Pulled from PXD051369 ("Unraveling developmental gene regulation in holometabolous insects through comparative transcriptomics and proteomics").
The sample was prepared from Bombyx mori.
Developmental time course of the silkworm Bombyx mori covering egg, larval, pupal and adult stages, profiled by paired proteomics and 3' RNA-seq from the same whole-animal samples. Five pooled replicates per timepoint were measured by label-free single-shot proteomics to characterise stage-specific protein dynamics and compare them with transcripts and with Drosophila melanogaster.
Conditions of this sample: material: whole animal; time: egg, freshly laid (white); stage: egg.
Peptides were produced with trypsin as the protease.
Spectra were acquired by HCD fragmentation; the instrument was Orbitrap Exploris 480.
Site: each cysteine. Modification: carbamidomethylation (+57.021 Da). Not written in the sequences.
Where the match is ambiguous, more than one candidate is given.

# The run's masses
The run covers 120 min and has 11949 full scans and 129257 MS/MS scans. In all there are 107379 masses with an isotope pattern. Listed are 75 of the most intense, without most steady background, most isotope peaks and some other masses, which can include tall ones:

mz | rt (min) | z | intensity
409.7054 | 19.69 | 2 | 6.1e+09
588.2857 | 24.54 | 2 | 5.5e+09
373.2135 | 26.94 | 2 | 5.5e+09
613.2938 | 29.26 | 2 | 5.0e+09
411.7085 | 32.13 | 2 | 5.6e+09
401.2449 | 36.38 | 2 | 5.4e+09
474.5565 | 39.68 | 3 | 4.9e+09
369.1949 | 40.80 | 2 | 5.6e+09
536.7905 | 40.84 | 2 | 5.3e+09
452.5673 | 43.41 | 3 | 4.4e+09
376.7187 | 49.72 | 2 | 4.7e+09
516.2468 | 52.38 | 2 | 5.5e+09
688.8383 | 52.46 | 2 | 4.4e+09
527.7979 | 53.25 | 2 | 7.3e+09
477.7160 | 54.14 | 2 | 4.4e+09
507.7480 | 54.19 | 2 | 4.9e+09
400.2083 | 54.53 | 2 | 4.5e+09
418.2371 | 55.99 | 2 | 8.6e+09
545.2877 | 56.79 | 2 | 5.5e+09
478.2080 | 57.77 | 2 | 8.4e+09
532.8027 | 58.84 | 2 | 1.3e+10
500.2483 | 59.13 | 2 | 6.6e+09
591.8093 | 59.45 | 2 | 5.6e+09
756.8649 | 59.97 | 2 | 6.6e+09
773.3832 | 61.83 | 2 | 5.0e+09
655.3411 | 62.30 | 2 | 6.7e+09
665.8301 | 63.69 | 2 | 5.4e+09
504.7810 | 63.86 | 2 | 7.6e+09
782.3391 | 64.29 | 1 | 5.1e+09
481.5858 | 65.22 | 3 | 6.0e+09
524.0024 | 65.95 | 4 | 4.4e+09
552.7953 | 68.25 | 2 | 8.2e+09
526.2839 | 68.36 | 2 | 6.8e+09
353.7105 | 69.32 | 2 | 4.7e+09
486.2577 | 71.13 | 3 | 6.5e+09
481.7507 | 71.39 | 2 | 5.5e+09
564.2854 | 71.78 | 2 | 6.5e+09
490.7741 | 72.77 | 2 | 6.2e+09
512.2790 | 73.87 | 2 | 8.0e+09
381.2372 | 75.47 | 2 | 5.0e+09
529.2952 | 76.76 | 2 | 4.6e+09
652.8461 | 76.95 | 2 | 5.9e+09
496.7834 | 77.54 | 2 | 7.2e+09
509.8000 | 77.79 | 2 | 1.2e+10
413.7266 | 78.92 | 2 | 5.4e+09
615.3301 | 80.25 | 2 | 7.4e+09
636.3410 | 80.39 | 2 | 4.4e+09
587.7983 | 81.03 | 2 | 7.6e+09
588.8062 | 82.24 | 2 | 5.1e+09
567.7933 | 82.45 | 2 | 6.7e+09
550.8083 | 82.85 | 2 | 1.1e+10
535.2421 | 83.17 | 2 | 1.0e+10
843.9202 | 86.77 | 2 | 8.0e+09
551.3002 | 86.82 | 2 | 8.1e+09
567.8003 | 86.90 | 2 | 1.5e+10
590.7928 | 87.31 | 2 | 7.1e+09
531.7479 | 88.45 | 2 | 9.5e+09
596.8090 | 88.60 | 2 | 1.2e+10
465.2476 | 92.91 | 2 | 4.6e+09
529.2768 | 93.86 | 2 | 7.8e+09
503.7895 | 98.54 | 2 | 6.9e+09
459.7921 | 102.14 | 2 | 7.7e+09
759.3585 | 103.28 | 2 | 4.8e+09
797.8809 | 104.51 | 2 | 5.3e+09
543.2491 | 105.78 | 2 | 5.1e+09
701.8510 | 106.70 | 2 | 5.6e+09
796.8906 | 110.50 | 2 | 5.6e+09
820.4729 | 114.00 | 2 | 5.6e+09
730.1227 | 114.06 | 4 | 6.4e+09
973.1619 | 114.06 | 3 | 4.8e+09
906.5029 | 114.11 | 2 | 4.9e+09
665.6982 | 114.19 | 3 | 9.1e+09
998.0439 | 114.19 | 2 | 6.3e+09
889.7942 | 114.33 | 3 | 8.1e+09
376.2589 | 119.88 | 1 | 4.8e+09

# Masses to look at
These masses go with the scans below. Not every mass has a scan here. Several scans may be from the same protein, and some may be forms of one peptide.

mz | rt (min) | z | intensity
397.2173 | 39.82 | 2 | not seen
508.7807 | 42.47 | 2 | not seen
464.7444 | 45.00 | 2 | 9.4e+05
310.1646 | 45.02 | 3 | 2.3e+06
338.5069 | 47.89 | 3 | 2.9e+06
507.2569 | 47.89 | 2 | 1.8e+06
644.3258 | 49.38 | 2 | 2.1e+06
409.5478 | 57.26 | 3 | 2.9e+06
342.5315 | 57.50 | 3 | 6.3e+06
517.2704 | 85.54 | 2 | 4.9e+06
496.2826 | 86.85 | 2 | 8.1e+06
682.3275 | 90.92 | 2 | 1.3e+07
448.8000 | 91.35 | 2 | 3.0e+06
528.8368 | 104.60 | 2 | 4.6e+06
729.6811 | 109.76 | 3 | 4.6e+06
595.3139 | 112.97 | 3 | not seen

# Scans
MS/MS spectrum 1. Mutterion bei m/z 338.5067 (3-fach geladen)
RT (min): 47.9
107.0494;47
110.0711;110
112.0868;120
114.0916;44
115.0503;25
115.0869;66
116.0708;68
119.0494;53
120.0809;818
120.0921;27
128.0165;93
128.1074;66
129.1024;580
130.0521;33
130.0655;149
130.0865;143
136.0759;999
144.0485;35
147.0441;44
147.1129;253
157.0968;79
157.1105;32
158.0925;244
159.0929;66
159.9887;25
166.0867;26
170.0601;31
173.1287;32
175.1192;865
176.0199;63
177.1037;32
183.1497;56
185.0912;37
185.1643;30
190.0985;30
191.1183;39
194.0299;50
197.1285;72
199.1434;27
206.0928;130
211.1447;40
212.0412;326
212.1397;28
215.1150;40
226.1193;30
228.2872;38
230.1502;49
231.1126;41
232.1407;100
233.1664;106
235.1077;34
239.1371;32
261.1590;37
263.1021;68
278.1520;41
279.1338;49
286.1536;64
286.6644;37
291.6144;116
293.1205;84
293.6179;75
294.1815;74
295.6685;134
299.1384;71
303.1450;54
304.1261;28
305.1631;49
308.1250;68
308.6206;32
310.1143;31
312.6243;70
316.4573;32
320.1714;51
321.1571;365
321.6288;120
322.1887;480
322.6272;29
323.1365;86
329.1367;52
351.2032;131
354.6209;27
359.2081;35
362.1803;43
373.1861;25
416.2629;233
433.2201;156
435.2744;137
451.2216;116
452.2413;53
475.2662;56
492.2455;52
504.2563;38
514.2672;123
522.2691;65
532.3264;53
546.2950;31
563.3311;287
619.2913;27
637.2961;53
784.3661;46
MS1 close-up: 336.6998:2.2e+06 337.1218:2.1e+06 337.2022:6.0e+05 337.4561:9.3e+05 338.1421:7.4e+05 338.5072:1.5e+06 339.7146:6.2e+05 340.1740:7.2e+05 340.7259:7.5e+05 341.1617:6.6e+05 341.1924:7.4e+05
Putative peptide: TKFDAEFR [99%]
Peak assignments:
m/z 175.1192: y1
m/z 322.1887: y2
m/z 226.1193: y3++
m/z 522.2691: y4
m/z 637.2961: y5
m/z 784.3661: y6
m/z 230.1502: b2
m/z 492.2455: b4
m/z 157.1105: y1-H2O
m/z 158.0925: y1-NH3
m/z 305.1631: y2-NH3
m/z 433.2201: y3-H2O
m/z 504.2563: y4-H2O
m/z 619.2913: y5-H2O
m/z 212.1397: b2-H2O
m/z 359.2081: b3-H2O
m/z 112.0868: imm. R-NH3
m/z 120.0809: imm. F

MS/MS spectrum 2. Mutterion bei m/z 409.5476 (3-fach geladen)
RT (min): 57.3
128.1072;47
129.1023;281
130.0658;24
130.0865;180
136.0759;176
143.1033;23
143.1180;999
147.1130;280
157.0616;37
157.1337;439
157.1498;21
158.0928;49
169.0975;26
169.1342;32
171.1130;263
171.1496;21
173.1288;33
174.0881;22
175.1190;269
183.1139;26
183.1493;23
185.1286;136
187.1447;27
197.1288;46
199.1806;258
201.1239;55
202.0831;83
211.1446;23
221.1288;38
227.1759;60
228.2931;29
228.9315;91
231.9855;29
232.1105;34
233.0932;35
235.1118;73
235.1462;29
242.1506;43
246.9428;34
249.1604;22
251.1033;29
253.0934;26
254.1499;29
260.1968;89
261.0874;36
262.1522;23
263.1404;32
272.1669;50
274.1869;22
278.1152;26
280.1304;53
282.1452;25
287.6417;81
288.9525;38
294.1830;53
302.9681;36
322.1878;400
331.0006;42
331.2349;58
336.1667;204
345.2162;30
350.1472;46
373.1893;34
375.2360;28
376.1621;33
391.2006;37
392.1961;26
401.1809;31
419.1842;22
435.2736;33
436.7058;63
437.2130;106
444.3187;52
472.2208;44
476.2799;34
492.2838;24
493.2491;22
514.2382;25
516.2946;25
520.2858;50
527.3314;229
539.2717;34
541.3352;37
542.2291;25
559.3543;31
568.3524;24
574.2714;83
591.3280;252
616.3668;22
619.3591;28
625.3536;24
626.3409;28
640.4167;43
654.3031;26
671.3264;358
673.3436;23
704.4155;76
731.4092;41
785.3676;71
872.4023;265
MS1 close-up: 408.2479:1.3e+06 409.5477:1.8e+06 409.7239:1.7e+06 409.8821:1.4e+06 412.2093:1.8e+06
Putative peptide: GLAISNPHDFR [99%]
Peak assignments:
m/z 175.1190: y1
m/z 322.1878: y2
m/z 437.2130: y3
m/z 574.2714: y4
m/z 287.6417: y4++
m/z 671.3264: y5
m/z 336.1667: y5++
m/z 785.3676: y6
m/z 872.4023: y7
m/z 436.7058: y7++
m/z 493.2491: y8++
m/z 171.1130: b2
m/z 242.1506: b3
m/z 158.0928: y1-NH3
m/z 654.3031: y5-NH3
m/z 143.1180: a2
m/z 157.1337: LA-CO internal
m/z 173.1288: IS-CO internal
m/z 174.0881: SN-CO internal
m/z 183.1139: IS-H2O internal
m/z 185.1286: LA internal
m/z 201.1239: IS internal
m/z 202.0831: SN internal
m/z 253.0934: HD internal
m/z 350.1472: PHD internal

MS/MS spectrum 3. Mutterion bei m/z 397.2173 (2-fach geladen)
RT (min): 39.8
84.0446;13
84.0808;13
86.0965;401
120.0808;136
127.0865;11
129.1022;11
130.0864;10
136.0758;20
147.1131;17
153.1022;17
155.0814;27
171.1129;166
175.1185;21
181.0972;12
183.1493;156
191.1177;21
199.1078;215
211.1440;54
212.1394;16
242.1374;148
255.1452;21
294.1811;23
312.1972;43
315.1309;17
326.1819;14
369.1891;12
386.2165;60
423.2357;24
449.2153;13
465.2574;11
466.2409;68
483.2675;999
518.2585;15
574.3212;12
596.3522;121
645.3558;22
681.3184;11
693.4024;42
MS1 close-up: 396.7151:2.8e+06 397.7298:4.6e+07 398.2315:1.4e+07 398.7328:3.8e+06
Putative peptide: no peptide assigned

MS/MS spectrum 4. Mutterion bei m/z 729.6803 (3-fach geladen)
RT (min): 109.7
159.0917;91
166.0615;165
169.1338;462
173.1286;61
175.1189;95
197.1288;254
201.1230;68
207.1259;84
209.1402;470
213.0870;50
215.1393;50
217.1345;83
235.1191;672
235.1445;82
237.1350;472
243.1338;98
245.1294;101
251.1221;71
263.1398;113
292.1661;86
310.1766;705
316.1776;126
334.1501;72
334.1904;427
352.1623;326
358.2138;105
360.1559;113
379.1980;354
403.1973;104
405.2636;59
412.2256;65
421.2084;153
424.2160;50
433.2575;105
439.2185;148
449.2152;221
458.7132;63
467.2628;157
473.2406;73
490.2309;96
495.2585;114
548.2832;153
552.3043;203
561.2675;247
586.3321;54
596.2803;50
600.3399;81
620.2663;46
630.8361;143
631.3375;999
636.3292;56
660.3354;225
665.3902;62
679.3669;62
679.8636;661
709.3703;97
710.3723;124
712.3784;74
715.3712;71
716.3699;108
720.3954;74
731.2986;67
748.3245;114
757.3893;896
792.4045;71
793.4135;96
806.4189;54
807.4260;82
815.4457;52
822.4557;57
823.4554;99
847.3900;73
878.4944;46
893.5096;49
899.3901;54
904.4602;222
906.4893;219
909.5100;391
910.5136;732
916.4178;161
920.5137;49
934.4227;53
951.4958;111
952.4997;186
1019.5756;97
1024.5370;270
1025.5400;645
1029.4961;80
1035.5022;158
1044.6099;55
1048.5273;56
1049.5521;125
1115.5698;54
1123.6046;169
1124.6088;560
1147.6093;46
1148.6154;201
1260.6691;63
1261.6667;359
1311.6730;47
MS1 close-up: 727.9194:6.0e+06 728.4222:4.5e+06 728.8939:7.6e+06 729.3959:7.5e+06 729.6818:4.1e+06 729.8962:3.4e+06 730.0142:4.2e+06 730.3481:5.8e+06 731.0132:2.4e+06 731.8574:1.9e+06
Putative peptide: no confident match

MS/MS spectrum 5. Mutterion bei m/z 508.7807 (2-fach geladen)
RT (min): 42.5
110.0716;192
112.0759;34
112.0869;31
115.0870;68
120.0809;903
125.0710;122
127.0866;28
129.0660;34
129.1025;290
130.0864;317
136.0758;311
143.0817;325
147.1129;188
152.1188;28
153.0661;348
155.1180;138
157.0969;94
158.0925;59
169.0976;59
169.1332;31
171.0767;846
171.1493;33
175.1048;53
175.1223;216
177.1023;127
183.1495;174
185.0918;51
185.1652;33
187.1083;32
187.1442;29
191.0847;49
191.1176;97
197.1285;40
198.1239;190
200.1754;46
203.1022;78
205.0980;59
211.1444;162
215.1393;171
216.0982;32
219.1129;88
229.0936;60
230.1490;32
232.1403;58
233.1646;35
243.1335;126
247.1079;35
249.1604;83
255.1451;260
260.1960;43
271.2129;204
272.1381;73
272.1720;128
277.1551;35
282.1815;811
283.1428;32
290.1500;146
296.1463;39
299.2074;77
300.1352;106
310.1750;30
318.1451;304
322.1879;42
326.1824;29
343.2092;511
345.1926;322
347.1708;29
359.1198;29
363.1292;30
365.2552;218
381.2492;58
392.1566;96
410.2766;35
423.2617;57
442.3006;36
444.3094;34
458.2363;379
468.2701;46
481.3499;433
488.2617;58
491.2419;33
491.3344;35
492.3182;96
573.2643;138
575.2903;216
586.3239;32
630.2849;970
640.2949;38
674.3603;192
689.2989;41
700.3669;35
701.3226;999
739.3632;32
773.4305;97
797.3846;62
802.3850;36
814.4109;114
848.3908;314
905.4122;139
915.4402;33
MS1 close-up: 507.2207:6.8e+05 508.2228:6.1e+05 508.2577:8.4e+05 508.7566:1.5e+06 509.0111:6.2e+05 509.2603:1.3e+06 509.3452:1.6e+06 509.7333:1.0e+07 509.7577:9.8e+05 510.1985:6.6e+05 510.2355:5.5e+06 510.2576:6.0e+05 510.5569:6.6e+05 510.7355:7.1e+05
Putative peptide: ELVVSAQGGR via the M+1 peak [75%]
Peak assignments:
m/z 175.1223: y1
m/z 232.1403: y2
m/z 488.2617: y5
m/z 575.2903: y6
m/z 674.3603: y7
m/z 773.4305: y8
m/z 243.1335: b2
m/z 158.0925: y1-NH3
m/z 272.1381: y3-NH3
m/z 423.2617: b4-H2O
m/z 215.1393: a2
m/z 112.0869: imm. R-NH3

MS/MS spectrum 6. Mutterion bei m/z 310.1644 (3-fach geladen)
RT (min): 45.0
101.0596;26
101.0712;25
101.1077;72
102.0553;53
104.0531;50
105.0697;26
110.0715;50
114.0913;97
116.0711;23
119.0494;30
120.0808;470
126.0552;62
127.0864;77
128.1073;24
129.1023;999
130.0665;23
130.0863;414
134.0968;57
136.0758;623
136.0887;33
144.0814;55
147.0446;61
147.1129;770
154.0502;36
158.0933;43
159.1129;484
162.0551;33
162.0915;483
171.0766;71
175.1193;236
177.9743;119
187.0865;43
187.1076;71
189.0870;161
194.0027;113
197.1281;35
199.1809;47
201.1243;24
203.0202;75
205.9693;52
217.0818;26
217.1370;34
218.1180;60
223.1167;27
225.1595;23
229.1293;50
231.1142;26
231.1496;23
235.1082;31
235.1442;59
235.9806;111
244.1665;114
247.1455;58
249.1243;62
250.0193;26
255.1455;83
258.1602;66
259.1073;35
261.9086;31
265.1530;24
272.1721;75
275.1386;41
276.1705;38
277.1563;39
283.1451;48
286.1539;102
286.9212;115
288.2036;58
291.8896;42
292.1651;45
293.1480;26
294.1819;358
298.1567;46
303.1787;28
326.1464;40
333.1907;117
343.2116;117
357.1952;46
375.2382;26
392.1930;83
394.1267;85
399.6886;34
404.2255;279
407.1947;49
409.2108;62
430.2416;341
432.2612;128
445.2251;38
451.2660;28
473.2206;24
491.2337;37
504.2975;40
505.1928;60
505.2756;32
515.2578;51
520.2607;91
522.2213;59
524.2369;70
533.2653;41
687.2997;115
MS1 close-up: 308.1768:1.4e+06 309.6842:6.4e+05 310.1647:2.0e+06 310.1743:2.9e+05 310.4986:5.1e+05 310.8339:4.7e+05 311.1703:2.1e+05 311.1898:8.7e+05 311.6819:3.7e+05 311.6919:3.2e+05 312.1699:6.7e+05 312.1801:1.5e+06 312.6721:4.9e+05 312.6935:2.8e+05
Putative peptide: LKYDDFK [90%]
Peak assignments:
m/z 147.1129: y1
m/z 294.1819: y2
m/z 409.2108: y3
m/z 524.2369: y4
m/z 687.2997: y5
m/z 129.1023: y1-H2O
m/z 130.0863: y1-NH3
m/z 276.1705: y2-H2O
m/z 277.1563: y2-NH3
m/z 399.6886: y6-NH3++
m/z 225.1595: b2-NH3
m/z 394.1267: YDD internal
m/z 407.1947: KYD internal
m/z 522.2213: KYDD internal
m/z 101.1077: imm. K
m/z 120.0808: imm. F
m/z 136.0758: imm. Y

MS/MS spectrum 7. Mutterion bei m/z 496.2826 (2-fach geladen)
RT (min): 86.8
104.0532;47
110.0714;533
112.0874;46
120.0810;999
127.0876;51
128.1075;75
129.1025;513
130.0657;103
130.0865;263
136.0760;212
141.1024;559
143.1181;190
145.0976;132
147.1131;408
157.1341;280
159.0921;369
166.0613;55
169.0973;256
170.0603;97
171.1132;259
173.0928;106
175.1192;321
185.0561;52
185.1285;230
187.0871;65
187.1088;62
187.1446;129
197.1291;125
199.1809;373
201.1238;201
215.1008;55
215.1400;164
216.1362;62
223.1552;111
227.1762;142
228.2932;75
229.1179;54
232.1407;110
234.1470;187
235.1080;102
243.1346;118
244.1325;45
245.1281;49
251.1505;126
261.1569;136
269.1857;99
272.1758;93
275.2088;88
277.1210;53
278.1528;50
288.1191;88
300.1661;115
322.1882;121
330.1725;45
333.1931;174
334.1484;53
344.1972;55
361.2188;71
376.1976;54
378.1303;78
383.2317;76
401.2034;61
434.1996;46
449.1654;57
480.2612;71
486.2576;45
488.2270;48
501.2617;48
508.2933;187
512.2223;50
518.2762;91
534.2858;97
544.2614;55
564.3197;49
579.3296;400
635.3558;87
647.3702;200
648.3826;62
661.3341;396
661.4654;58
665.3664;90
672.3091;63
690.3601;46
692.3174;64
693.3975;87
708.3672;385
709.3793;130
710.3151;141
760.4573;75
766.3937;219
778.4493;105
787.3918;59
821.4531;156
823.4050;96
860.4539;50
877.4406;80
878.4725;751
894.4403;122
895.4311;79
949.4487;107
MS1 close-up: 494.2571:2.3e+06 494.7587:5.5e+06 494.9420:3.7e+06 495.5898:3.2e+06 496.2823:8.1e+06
Putative peptide: IGLEAFVSR [99%]
Peak assignments:
m/z 175.1192: y1
m/z 361.2188: y3
m/z 508.2933: y4
m/z 579.3296: y5
m/z 708.3672: y6
m/z 821.4531: y7
m/z 878.4725: y8
m/z 171.1132: b2
m/z 245.1281: y2-NH3
m/z 344.1972: y3-NH3
m/z 690.3601: y6-H2O
m/z 860.4539: y8-H2O
m/z 143.1181: a2
m/z 112.0874: imm. R-NH3
m/z 120.0810: imm. F

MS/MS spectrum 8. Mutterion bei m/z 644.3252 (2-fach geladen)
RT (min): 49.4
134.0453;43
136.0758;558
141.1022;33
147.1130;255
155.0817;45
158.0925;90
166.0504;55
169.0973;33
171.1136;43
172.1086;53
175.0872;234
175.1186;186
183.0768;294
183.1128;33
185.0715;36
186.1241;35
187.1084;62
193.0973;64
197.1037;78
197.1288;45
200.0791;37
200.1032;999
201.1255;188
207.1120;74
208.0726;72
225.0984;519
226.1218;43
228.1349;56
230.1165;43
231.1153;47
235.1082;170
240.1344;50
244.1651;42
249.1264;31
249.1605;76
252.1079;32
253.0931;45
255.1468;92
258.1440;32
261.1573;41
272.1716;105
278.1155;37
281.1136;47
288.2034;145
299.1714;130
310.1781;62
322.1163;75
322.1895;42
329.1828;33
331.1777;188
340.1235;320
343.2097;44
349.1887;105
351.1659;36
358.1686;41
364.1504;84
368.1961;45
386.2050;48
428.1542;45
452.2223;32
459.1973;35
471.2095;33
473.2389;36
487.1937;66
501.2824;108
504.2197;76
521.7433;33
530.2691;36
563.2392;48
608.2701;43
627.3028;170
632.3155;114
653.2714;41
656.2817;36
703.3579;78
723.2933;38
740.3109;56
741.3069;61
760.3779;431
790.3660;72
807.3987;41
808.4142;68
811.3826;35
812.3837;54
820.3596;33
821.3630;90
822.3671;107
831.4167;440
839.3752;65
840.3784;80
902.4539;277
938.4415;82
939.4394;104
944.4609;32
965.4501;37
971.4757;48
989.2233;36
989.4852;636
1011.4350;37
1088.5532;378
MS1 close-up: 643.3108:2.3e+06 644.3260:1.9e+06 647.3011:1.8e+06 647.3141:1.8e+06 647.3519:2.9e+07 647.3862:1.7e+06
Putative peptide: AQVSAAGAMSAAPR [99%]
Peak assignments:
m/z 175.1186: y1
m/z 272.1716: y2
m/z 343.2097: y3
m/z 501.2824: y5
m/z 632.3155: y6
m/z 703.3579: y7
m/z 760.3779: y8
m/z 831.4167: y9
m/z 902.4539: y10
m/z 989.4852: y11
m/z 1088.5532: y12
m/z 200.1032: b2
m/z 299.1714: b3
m/z 386.2050: b4
m/z 158.0925: y1-NH3
m/z 255.1468: y2-NH3
m/z 971.4757: y11-H2O
m/z 183.0768: b2-NH3
m/z 368.1961: b4-H2O
m/z 172.1086: a2
m/z 141.1022: AP-CO internal
m/z 169.0973: AP internal
m/z 187.1084: VS internal
m/z 228.1349: QV internal
m/z 240.1344: AAP internal
m/z 258.1440: VSA internal
m/z 329.1828: VSAA internal

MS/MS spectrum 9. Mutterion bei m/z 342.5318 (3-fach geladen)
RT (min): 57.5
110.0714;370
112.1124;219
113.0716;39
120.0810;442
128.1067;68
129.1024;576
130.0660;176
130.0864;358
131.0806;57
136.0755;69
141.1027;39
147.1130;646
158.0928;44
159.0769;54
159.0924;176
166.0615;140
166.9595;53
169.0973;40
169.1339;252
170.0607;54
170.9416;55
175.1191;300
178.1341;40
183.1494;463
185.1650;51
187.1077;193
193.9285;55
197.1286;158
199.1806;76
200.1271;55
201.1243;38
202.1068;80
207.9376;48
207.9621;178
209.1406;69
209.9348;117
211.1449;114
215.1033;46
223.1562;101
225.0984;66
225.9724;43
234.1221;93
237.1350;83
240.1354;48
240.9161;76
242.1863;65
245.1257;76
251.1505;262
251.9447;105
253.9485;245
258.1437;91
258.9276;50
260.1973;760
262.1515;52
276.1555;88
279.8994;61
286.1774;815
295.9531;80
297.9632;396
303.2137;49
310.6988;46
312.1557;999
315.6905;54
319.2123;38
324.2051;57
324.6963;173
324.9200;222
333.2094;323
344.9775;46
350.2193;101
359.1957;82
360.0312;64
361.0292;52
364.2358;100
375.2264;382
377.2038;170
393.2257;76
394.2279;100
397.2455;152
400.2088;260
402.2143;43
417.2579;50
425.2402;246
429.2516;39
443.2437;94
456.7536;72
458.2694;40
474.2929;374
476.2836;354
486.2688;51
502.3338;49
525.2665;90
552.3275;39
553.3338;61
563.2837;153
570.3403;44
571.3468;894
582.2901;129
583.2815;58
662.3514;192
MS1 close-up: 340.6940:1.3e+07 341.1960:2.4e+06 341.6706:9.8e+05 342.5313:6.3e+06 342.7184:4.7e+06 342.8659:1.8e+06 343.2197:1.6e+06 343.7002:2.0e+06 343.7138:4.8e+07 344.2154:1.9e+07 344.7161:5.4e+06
Putative peptide: LLHVWTEK [99%]
Peak assignments:
m/z 147.1130: y1
m/z 276.1555: y2
m/z 377.2038: y3
m/z 563.2837: y4
m/z 662.3514: y5
m/z 400.2088: y6++
m/z 456.7536: y7++
m/z 364.2358: b3
m/z 129.1024: y1-H2O
m/z 130.0864: y1-NH3
m/z 258.1437: y2-H2O
m/z 130.0660: y2-NH3++
m/z 359.1957: y3-H2O
m/z 199.1806: a2
m/z 110.0714: imm. H
m/z 159.0924: imm. W

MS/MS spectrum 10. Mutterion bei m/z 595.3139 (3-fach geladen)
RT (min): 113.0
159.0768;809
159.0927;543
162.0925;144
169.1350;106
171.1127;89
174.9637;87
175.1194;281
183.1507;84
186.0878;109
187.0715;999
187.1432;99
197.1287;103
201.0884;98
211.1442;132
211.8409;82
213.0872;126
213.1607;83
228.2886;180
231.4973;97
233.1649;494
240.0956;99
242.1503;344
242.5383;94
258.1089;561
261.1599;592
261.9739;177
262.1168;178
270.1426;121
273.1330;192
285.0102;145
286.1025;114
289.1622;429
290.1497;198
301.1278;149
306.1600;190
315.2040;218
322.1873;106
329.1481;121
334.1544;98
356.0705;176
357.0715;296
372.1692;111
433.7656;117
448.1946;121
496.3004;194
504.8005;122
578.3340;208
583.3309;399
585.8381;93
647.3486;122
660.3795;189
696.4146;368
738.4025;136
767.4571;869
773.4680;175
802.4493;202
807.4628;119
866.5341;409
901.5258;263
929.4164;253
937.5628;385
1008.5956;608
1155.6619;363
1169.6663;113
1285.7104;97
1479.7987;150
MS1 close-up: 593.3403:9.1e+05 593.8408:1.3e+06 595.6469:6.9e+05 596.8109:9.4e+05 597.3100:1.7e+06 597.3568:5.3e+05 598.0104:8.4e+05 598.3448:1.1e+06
Putative peptide: DAAANWFAAVALSHALR [99%]
Peak assignments:
m/z 175.1194: y1
m/z 496.3004: y4
m/z 583.3309: y5
m/z 696.4146: y6
m/z 767.4571: y7
m/z 866.5341: y8
m/z 433.7656: y8++
m/z 937.5628: y9
m/z 1008.5956: y10
m/z 504.8005: y10++
m/z 1155.6619: y11
m/z 578.3340: y11++
m/z 187.0715: b2
m/z 258.1089: b3
m/z 329.1481: b4
m/z 240.0956: b3-H2O
m/z 159.0768: a2
m/z 171.1127: AV internal
m/z 186.0878: AN internal
m/z 242.1503: AAV internal
m/z 273.1330: NW-CO internal
m/z 290.1497: FAA internal
m/z 301.1278: NW internal
m/z 306.1600: WF-CO internal
m/z 322.1873: HAL internal
m/z 334.1544: WF internal
m/z 372.1692: ANW internal
m/z 159.0927: imm. W

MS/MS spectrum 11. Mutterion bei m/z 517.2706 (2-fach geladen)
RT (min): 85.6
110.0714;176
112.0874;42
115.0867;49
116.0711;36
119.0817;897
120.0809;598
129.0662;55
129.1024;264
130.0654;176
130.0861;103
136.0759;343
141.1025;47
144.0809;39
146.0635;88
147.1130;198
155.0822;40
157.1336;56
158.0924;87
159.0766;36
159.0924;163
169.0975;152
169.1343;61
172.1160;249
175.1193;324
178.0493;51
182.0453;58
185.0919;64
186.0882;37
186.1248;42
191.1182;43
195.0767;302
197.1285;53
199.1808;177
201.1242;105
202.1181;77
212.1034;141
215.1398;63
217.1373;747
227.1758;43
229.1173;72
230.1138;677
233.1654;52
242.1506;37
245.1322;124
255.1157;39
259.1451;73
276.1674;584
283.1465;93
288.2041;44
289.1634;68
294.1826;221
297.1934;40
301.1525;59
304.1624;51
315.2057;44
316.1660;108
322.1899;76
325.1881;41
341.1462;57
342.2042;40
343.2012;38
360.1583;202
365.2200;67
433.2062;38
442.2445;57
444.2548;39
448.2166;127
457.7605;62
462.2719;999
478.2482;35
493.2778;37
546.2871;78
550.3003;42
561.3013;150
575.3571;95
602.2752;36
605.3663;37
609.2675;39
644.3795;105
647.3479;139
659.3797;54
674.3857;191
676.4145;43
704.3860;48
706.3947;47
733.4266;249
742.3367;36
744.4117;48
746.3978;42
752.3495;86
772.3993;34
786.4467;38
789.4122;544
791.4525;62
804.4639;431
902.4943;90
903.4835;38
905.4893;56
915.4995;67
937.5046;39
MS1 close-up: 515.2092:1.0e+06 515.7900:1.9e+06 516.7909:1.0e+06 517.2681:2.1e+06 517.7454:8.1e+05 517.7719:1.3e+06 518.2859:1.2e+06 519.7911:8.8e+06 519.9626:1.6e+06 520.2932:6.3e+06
Putative peptide: MIDLLGDTR [99%]
Peak assignments:
m/z 175.1193: y1
m/z 276.1674: y2
m/z 448.2166: y4
m/z 561.3013: y5
m/z 674.3857: y6
m/z 789.4122: y7
m/z 902.4943: y8
m/z 245.1322: b2
m/z 360.1583: b3
m/z 158.0924: y1-NH3
m/z 217.1373: a2
m/z 342.2042: IDL internal
m/z 112.0874: imm. R-NH3

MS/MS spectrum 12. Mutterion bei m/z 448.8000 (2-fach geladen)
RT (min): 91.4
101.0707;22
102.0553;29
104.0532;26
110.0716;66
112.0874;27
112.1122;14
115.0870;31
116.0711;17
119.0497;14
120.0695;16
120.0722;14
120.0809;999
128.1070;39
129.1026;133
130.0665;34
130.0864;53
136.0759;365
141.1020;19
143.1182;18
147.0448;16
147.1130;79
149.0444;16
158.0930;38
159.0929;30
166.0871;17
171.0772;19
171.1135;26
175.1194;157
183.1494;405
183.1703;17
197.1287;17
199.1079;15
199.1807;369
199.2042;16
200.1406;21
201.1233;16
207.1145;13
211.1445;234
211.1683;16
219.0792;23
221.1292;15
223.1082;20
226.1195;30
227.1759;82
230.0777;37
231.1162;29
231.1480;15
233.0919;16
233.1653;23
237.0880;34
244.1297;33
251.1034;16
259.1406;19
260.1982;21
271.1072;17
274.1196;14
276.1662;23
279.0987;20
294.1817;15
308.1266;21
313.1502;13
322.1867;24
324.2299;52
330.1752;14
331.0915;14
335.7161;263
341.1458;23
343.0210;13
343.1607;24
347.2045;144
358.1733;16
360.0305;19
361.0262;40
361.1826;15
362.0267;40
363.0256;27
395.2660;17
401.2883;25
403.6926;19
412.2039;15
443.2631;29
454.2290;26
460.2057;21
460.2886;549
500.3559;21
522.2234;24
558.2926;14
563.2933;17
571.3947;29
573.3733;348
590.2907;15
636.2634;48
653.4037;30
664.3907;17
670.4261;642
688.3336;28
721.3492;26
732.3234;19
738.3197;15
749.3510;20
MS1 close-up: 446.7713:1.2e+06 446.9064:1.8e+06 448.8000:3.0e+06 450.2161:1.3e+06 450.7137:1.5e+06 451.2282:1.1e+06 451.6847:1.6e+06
Putative peptide: LLPLLATR [99%]
Peak assignments:
m/z 175.1194: y1
m/z 276.1662: y2
m/z 347.2045: y3
m/z 460.2886: y4
m/z 573.3733: y5
m/z 670.4261: y6
m/z 335.7161: y6++
m/z 227.1759: b2
m/z 324.2299: b3
m/z 158.0930: y1-NH3
m/z 259.1406: y2-NH3
m/z 330.1752: y3-NH3
m/z 443.2631: y4-NH3
m/z 653.4037: y6-NH3
m/z 199.1807: a2
m/z 183.1494: LP-CO internal
m/z 211.1445: LP internal
m/z 395.2660: PLLA internal
m/z 112.0874: imm. R-NH3

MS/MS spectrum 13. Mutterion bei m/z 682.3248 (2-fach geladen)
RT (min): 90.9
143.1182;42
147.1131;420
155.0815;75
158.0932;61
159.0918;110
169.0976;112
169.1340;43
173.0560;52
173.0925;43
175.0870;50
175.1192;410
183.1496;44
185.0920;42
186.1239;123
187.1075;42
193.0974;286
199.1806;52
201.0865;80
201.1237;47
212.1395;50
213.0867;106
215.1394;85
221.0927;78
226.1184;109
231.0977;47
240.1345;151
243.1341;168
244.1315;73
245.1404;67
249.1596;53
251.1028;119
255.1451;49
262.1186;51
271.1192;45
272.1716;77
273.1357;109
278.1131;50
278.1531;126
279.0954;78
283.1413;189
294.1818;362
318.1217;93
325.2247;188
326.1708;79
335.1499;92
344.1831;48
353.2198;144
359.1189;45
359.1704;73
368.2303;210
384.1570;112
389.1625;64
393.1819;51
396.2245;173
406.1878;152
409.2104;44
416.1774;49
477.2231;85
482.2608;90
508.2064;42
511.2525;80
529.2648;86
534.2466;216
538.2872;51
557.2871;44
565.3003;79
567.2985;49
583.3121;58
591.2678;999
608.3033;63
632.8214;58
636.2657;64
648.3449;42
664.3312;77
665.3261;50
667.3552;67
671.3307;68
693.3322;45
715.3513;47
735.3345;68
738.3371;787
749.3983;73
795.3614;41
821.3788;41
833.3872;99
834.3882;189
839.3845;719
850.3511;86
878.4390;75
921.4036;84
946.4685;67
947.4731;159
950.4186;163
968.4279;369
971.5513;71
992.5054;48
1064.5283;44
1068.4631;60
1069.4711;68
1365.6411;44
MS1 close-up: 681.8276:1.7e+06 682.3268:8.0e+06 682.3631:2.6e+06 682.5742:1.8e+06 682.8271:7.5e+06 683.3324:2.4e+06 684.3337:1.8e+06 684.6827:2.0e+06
Putative peptide: unknown

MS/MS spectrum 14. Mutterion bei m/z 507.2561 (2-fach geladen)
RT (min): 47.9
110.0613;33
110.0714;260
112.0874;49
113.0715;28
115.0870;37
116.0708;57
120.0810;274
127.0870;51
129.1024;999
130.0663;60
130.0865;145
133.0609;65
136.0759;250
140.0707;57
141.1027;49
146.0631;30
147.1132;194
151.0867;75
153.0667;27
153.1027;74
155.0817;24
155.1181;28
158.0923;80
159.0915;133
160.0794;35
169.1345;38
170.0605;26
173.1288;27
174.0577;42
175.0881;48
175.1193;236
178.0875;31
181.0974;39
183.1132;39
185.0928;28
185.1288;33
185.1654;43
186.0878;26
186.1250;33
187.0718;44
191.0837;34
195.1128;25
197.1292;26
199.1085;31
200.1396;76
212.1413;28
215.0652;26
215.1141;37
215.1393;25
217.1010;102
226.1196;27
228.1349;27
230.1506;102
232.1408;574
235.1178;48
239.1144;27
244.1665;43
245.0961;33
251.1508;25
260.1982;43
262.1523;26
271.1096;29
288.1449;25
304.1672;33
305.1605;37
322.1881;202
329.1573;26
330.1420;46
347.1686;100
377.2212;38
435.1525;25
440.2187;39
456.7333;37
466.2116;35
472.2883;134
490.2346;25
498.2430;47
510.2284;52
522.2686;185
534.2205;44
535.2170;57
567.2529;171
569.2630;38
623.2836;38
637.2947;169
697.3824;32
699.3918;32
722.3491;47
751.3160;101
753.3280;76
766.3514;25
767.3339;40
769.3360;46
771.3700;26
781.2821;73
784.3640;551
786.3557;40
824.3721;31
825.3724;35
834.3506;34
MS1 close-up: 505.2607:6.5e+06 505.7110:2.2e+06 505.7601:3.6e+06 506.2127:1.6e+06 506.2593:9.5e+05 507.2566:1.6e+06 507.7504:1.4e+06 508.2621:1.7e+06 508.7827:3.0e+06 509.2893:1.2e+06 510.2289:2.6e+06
Same neutral mass as scan 1, at another charge and at about the same time. Shared peaks include scan 1's b2, y1, y2, y4, y5 and y6.
Putative peptide: TKFDAEFR [99%]
Peak assignments:
m/z 175.1193: y1
m/z 322.1881: y2
m/z 522.2686: y4
m/z 637.2947: y5
m/z 784.3640: y6
m/z 456.7333: y7++
m/z 230.1506: b2
m/z 377.2212: b3
m/z 158.0923: y1-NH3
m/z 305.1605: y2-NH3
m/z 766.3514: y6-H2O
m/z 767.3339: y6-NH3
m/z 212.1413: b2-H2O
m/z 112.0874: imm. R-NH3
m/z 120.0810: imm. F

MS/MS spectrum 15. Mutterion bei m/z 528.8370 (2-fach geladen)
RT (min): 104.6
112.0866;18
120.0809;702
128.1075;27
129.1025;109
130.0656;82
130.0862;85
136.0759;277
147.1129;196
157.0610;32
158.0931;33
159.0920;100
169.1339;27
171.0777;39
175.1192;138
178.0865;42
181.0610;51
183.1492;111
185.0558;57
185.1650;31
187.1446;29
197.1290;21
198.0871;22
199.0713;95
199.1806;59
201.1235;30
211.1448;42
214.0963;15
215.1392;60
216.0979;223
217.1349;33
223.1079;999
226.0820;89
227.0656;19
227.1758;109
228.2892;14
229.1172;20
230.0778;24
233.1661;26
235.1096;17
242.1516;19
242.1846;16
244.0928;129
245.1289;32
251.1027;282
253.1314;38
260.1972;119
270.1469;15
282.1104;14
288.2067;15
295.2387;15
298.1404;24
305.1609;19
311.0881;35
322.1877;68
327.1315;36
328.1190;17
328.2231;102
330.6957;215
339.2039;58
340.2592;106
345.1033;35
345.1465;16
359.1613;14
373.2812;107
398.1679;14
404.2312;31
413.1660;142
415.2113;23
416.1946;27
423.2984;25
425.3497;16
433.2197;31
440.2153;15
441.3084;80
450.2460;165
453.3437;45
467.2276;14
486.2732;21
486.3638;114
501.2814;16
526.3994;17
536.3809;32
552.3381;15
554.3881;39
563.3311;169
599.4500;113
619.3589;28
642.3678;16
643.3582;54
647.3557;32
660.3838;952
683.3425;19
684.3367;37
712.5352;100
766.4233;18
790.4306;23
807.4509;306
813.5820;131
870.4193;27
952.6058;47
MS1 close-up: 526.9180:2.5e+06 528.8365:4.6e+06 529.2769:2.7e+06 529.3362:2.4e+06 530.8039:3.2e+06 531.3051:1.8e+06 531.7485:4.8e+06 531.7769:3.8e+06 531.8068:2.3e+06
Putative peptide: NETLLLLIK [99%]
Peak assignments:
m/z 147.1129: y1
m/z 260.1972: y2
m/z 373.2812: y3
m/z 486.3638: y4
m/z 599.4500: y5
m/z 712.5352: y6
m/z 813.5820: y7
m/z 244.0928: b2
m/z 129.1025: y1-H2O
m/z 130.0862: y1-NH3
m/z 242.1846: y2-H2O
m/z 226.0820: b2-H2O
m/z 227.0656: b2-NH3
m/z 327.1315: b3-H2O
m/z 440.2153: b4-H2O
m/z 216.0979: a2
Likely interfering peptide: SYFPIQFR/2 at m/z 529.28, with y1 175.1192, b2 251.1027, y2 322.1877, y3 450.2460, y4 563.3311, y5 660.3838, y6 807.4509

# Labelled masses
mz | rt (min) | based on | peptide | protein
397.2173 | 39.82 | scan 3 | not assigned | -
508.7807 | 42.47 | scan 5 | ELVVSAQGGR via the M+1 peak (uncertain) | Vesicle tethering protein Uso1/P115-like head domain-containing protein (A0A8R2R3D2), if the peptide is right
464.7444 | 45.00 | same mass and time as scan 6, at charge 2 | LKYDDFK | Partitioning defective protein 6 (A0A8R2AFN3)
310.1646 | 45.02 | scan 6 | LKYDDFK | Partitioning defective protein 6 (A0A8R2AFN3)
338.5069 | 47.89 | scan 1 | TKFDAEFR | Partitioning defective protein 6 (A0A8R2AFN3)
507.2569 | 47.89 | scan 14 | TKFDAEFR | Partitioning defective protein 6 (A0A8R2AFN3)
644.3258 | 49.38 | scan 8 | AQVSAAGAMSAAPR | Vesicle tethering protein Uso1/P115-like head domain-containing protein (A0A8R2R3D2)
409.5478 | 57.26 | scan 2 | GLAISNPHDFR | Partitioning defective protein 6 (A0A8R2AFN3)
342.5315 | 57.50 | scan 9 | LLHVWTEK | Importin N-terminal domain-containing protein (A0A8R2DLS8)
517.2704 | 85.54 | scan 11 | MIDLLGDTR | Vesicle tethering protein Uso1/P115-like head domain-containing protein (A0A8R2R3D2)
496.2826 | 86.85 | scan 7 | IGLEAFVSR | Vesicle tethering protein Uso1/P115-like head domain-containing protein (A0A8R2R3D2)
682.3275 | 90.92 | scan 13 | not assigned | -
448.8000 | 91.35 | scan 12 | LLPLLATR | Vesicle tethering protein Uso1/P115-like head domain-containing protein (A0A8R2R3D2)
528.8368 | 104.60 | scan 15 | NETLLLLIK | Vesicle tethering protein Uso1/P115-like head domain-containing protein (A0A8R2R3D2)
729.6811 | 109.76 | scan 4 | not assigned | -
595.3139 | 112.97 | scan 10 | DAAANWFAAVALSHALR | Vesicle tethering protein Uso1/P115-like head domain-containing protein (A0A8R2R3D2)

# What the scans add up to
- Scans 1, 2, 6 and 14: 3 peptides of Partitioning defective protein 6 (A0A8R2AFN3). These scans cover residues 19-26, 36-42 and 127-137 of its 319 residues.
- Scans 7, 8, 10, 11, 12 and 15: 6 peptides of Vesicle tethering protein Uso1/P115-like head domain-containing protein (A0A8R2R3D2). These scans cover residues 175-183, 188-196, 263-270, 436-452, 572-580 and 696-709 of its 802 residues. Scan 5 may belong here too.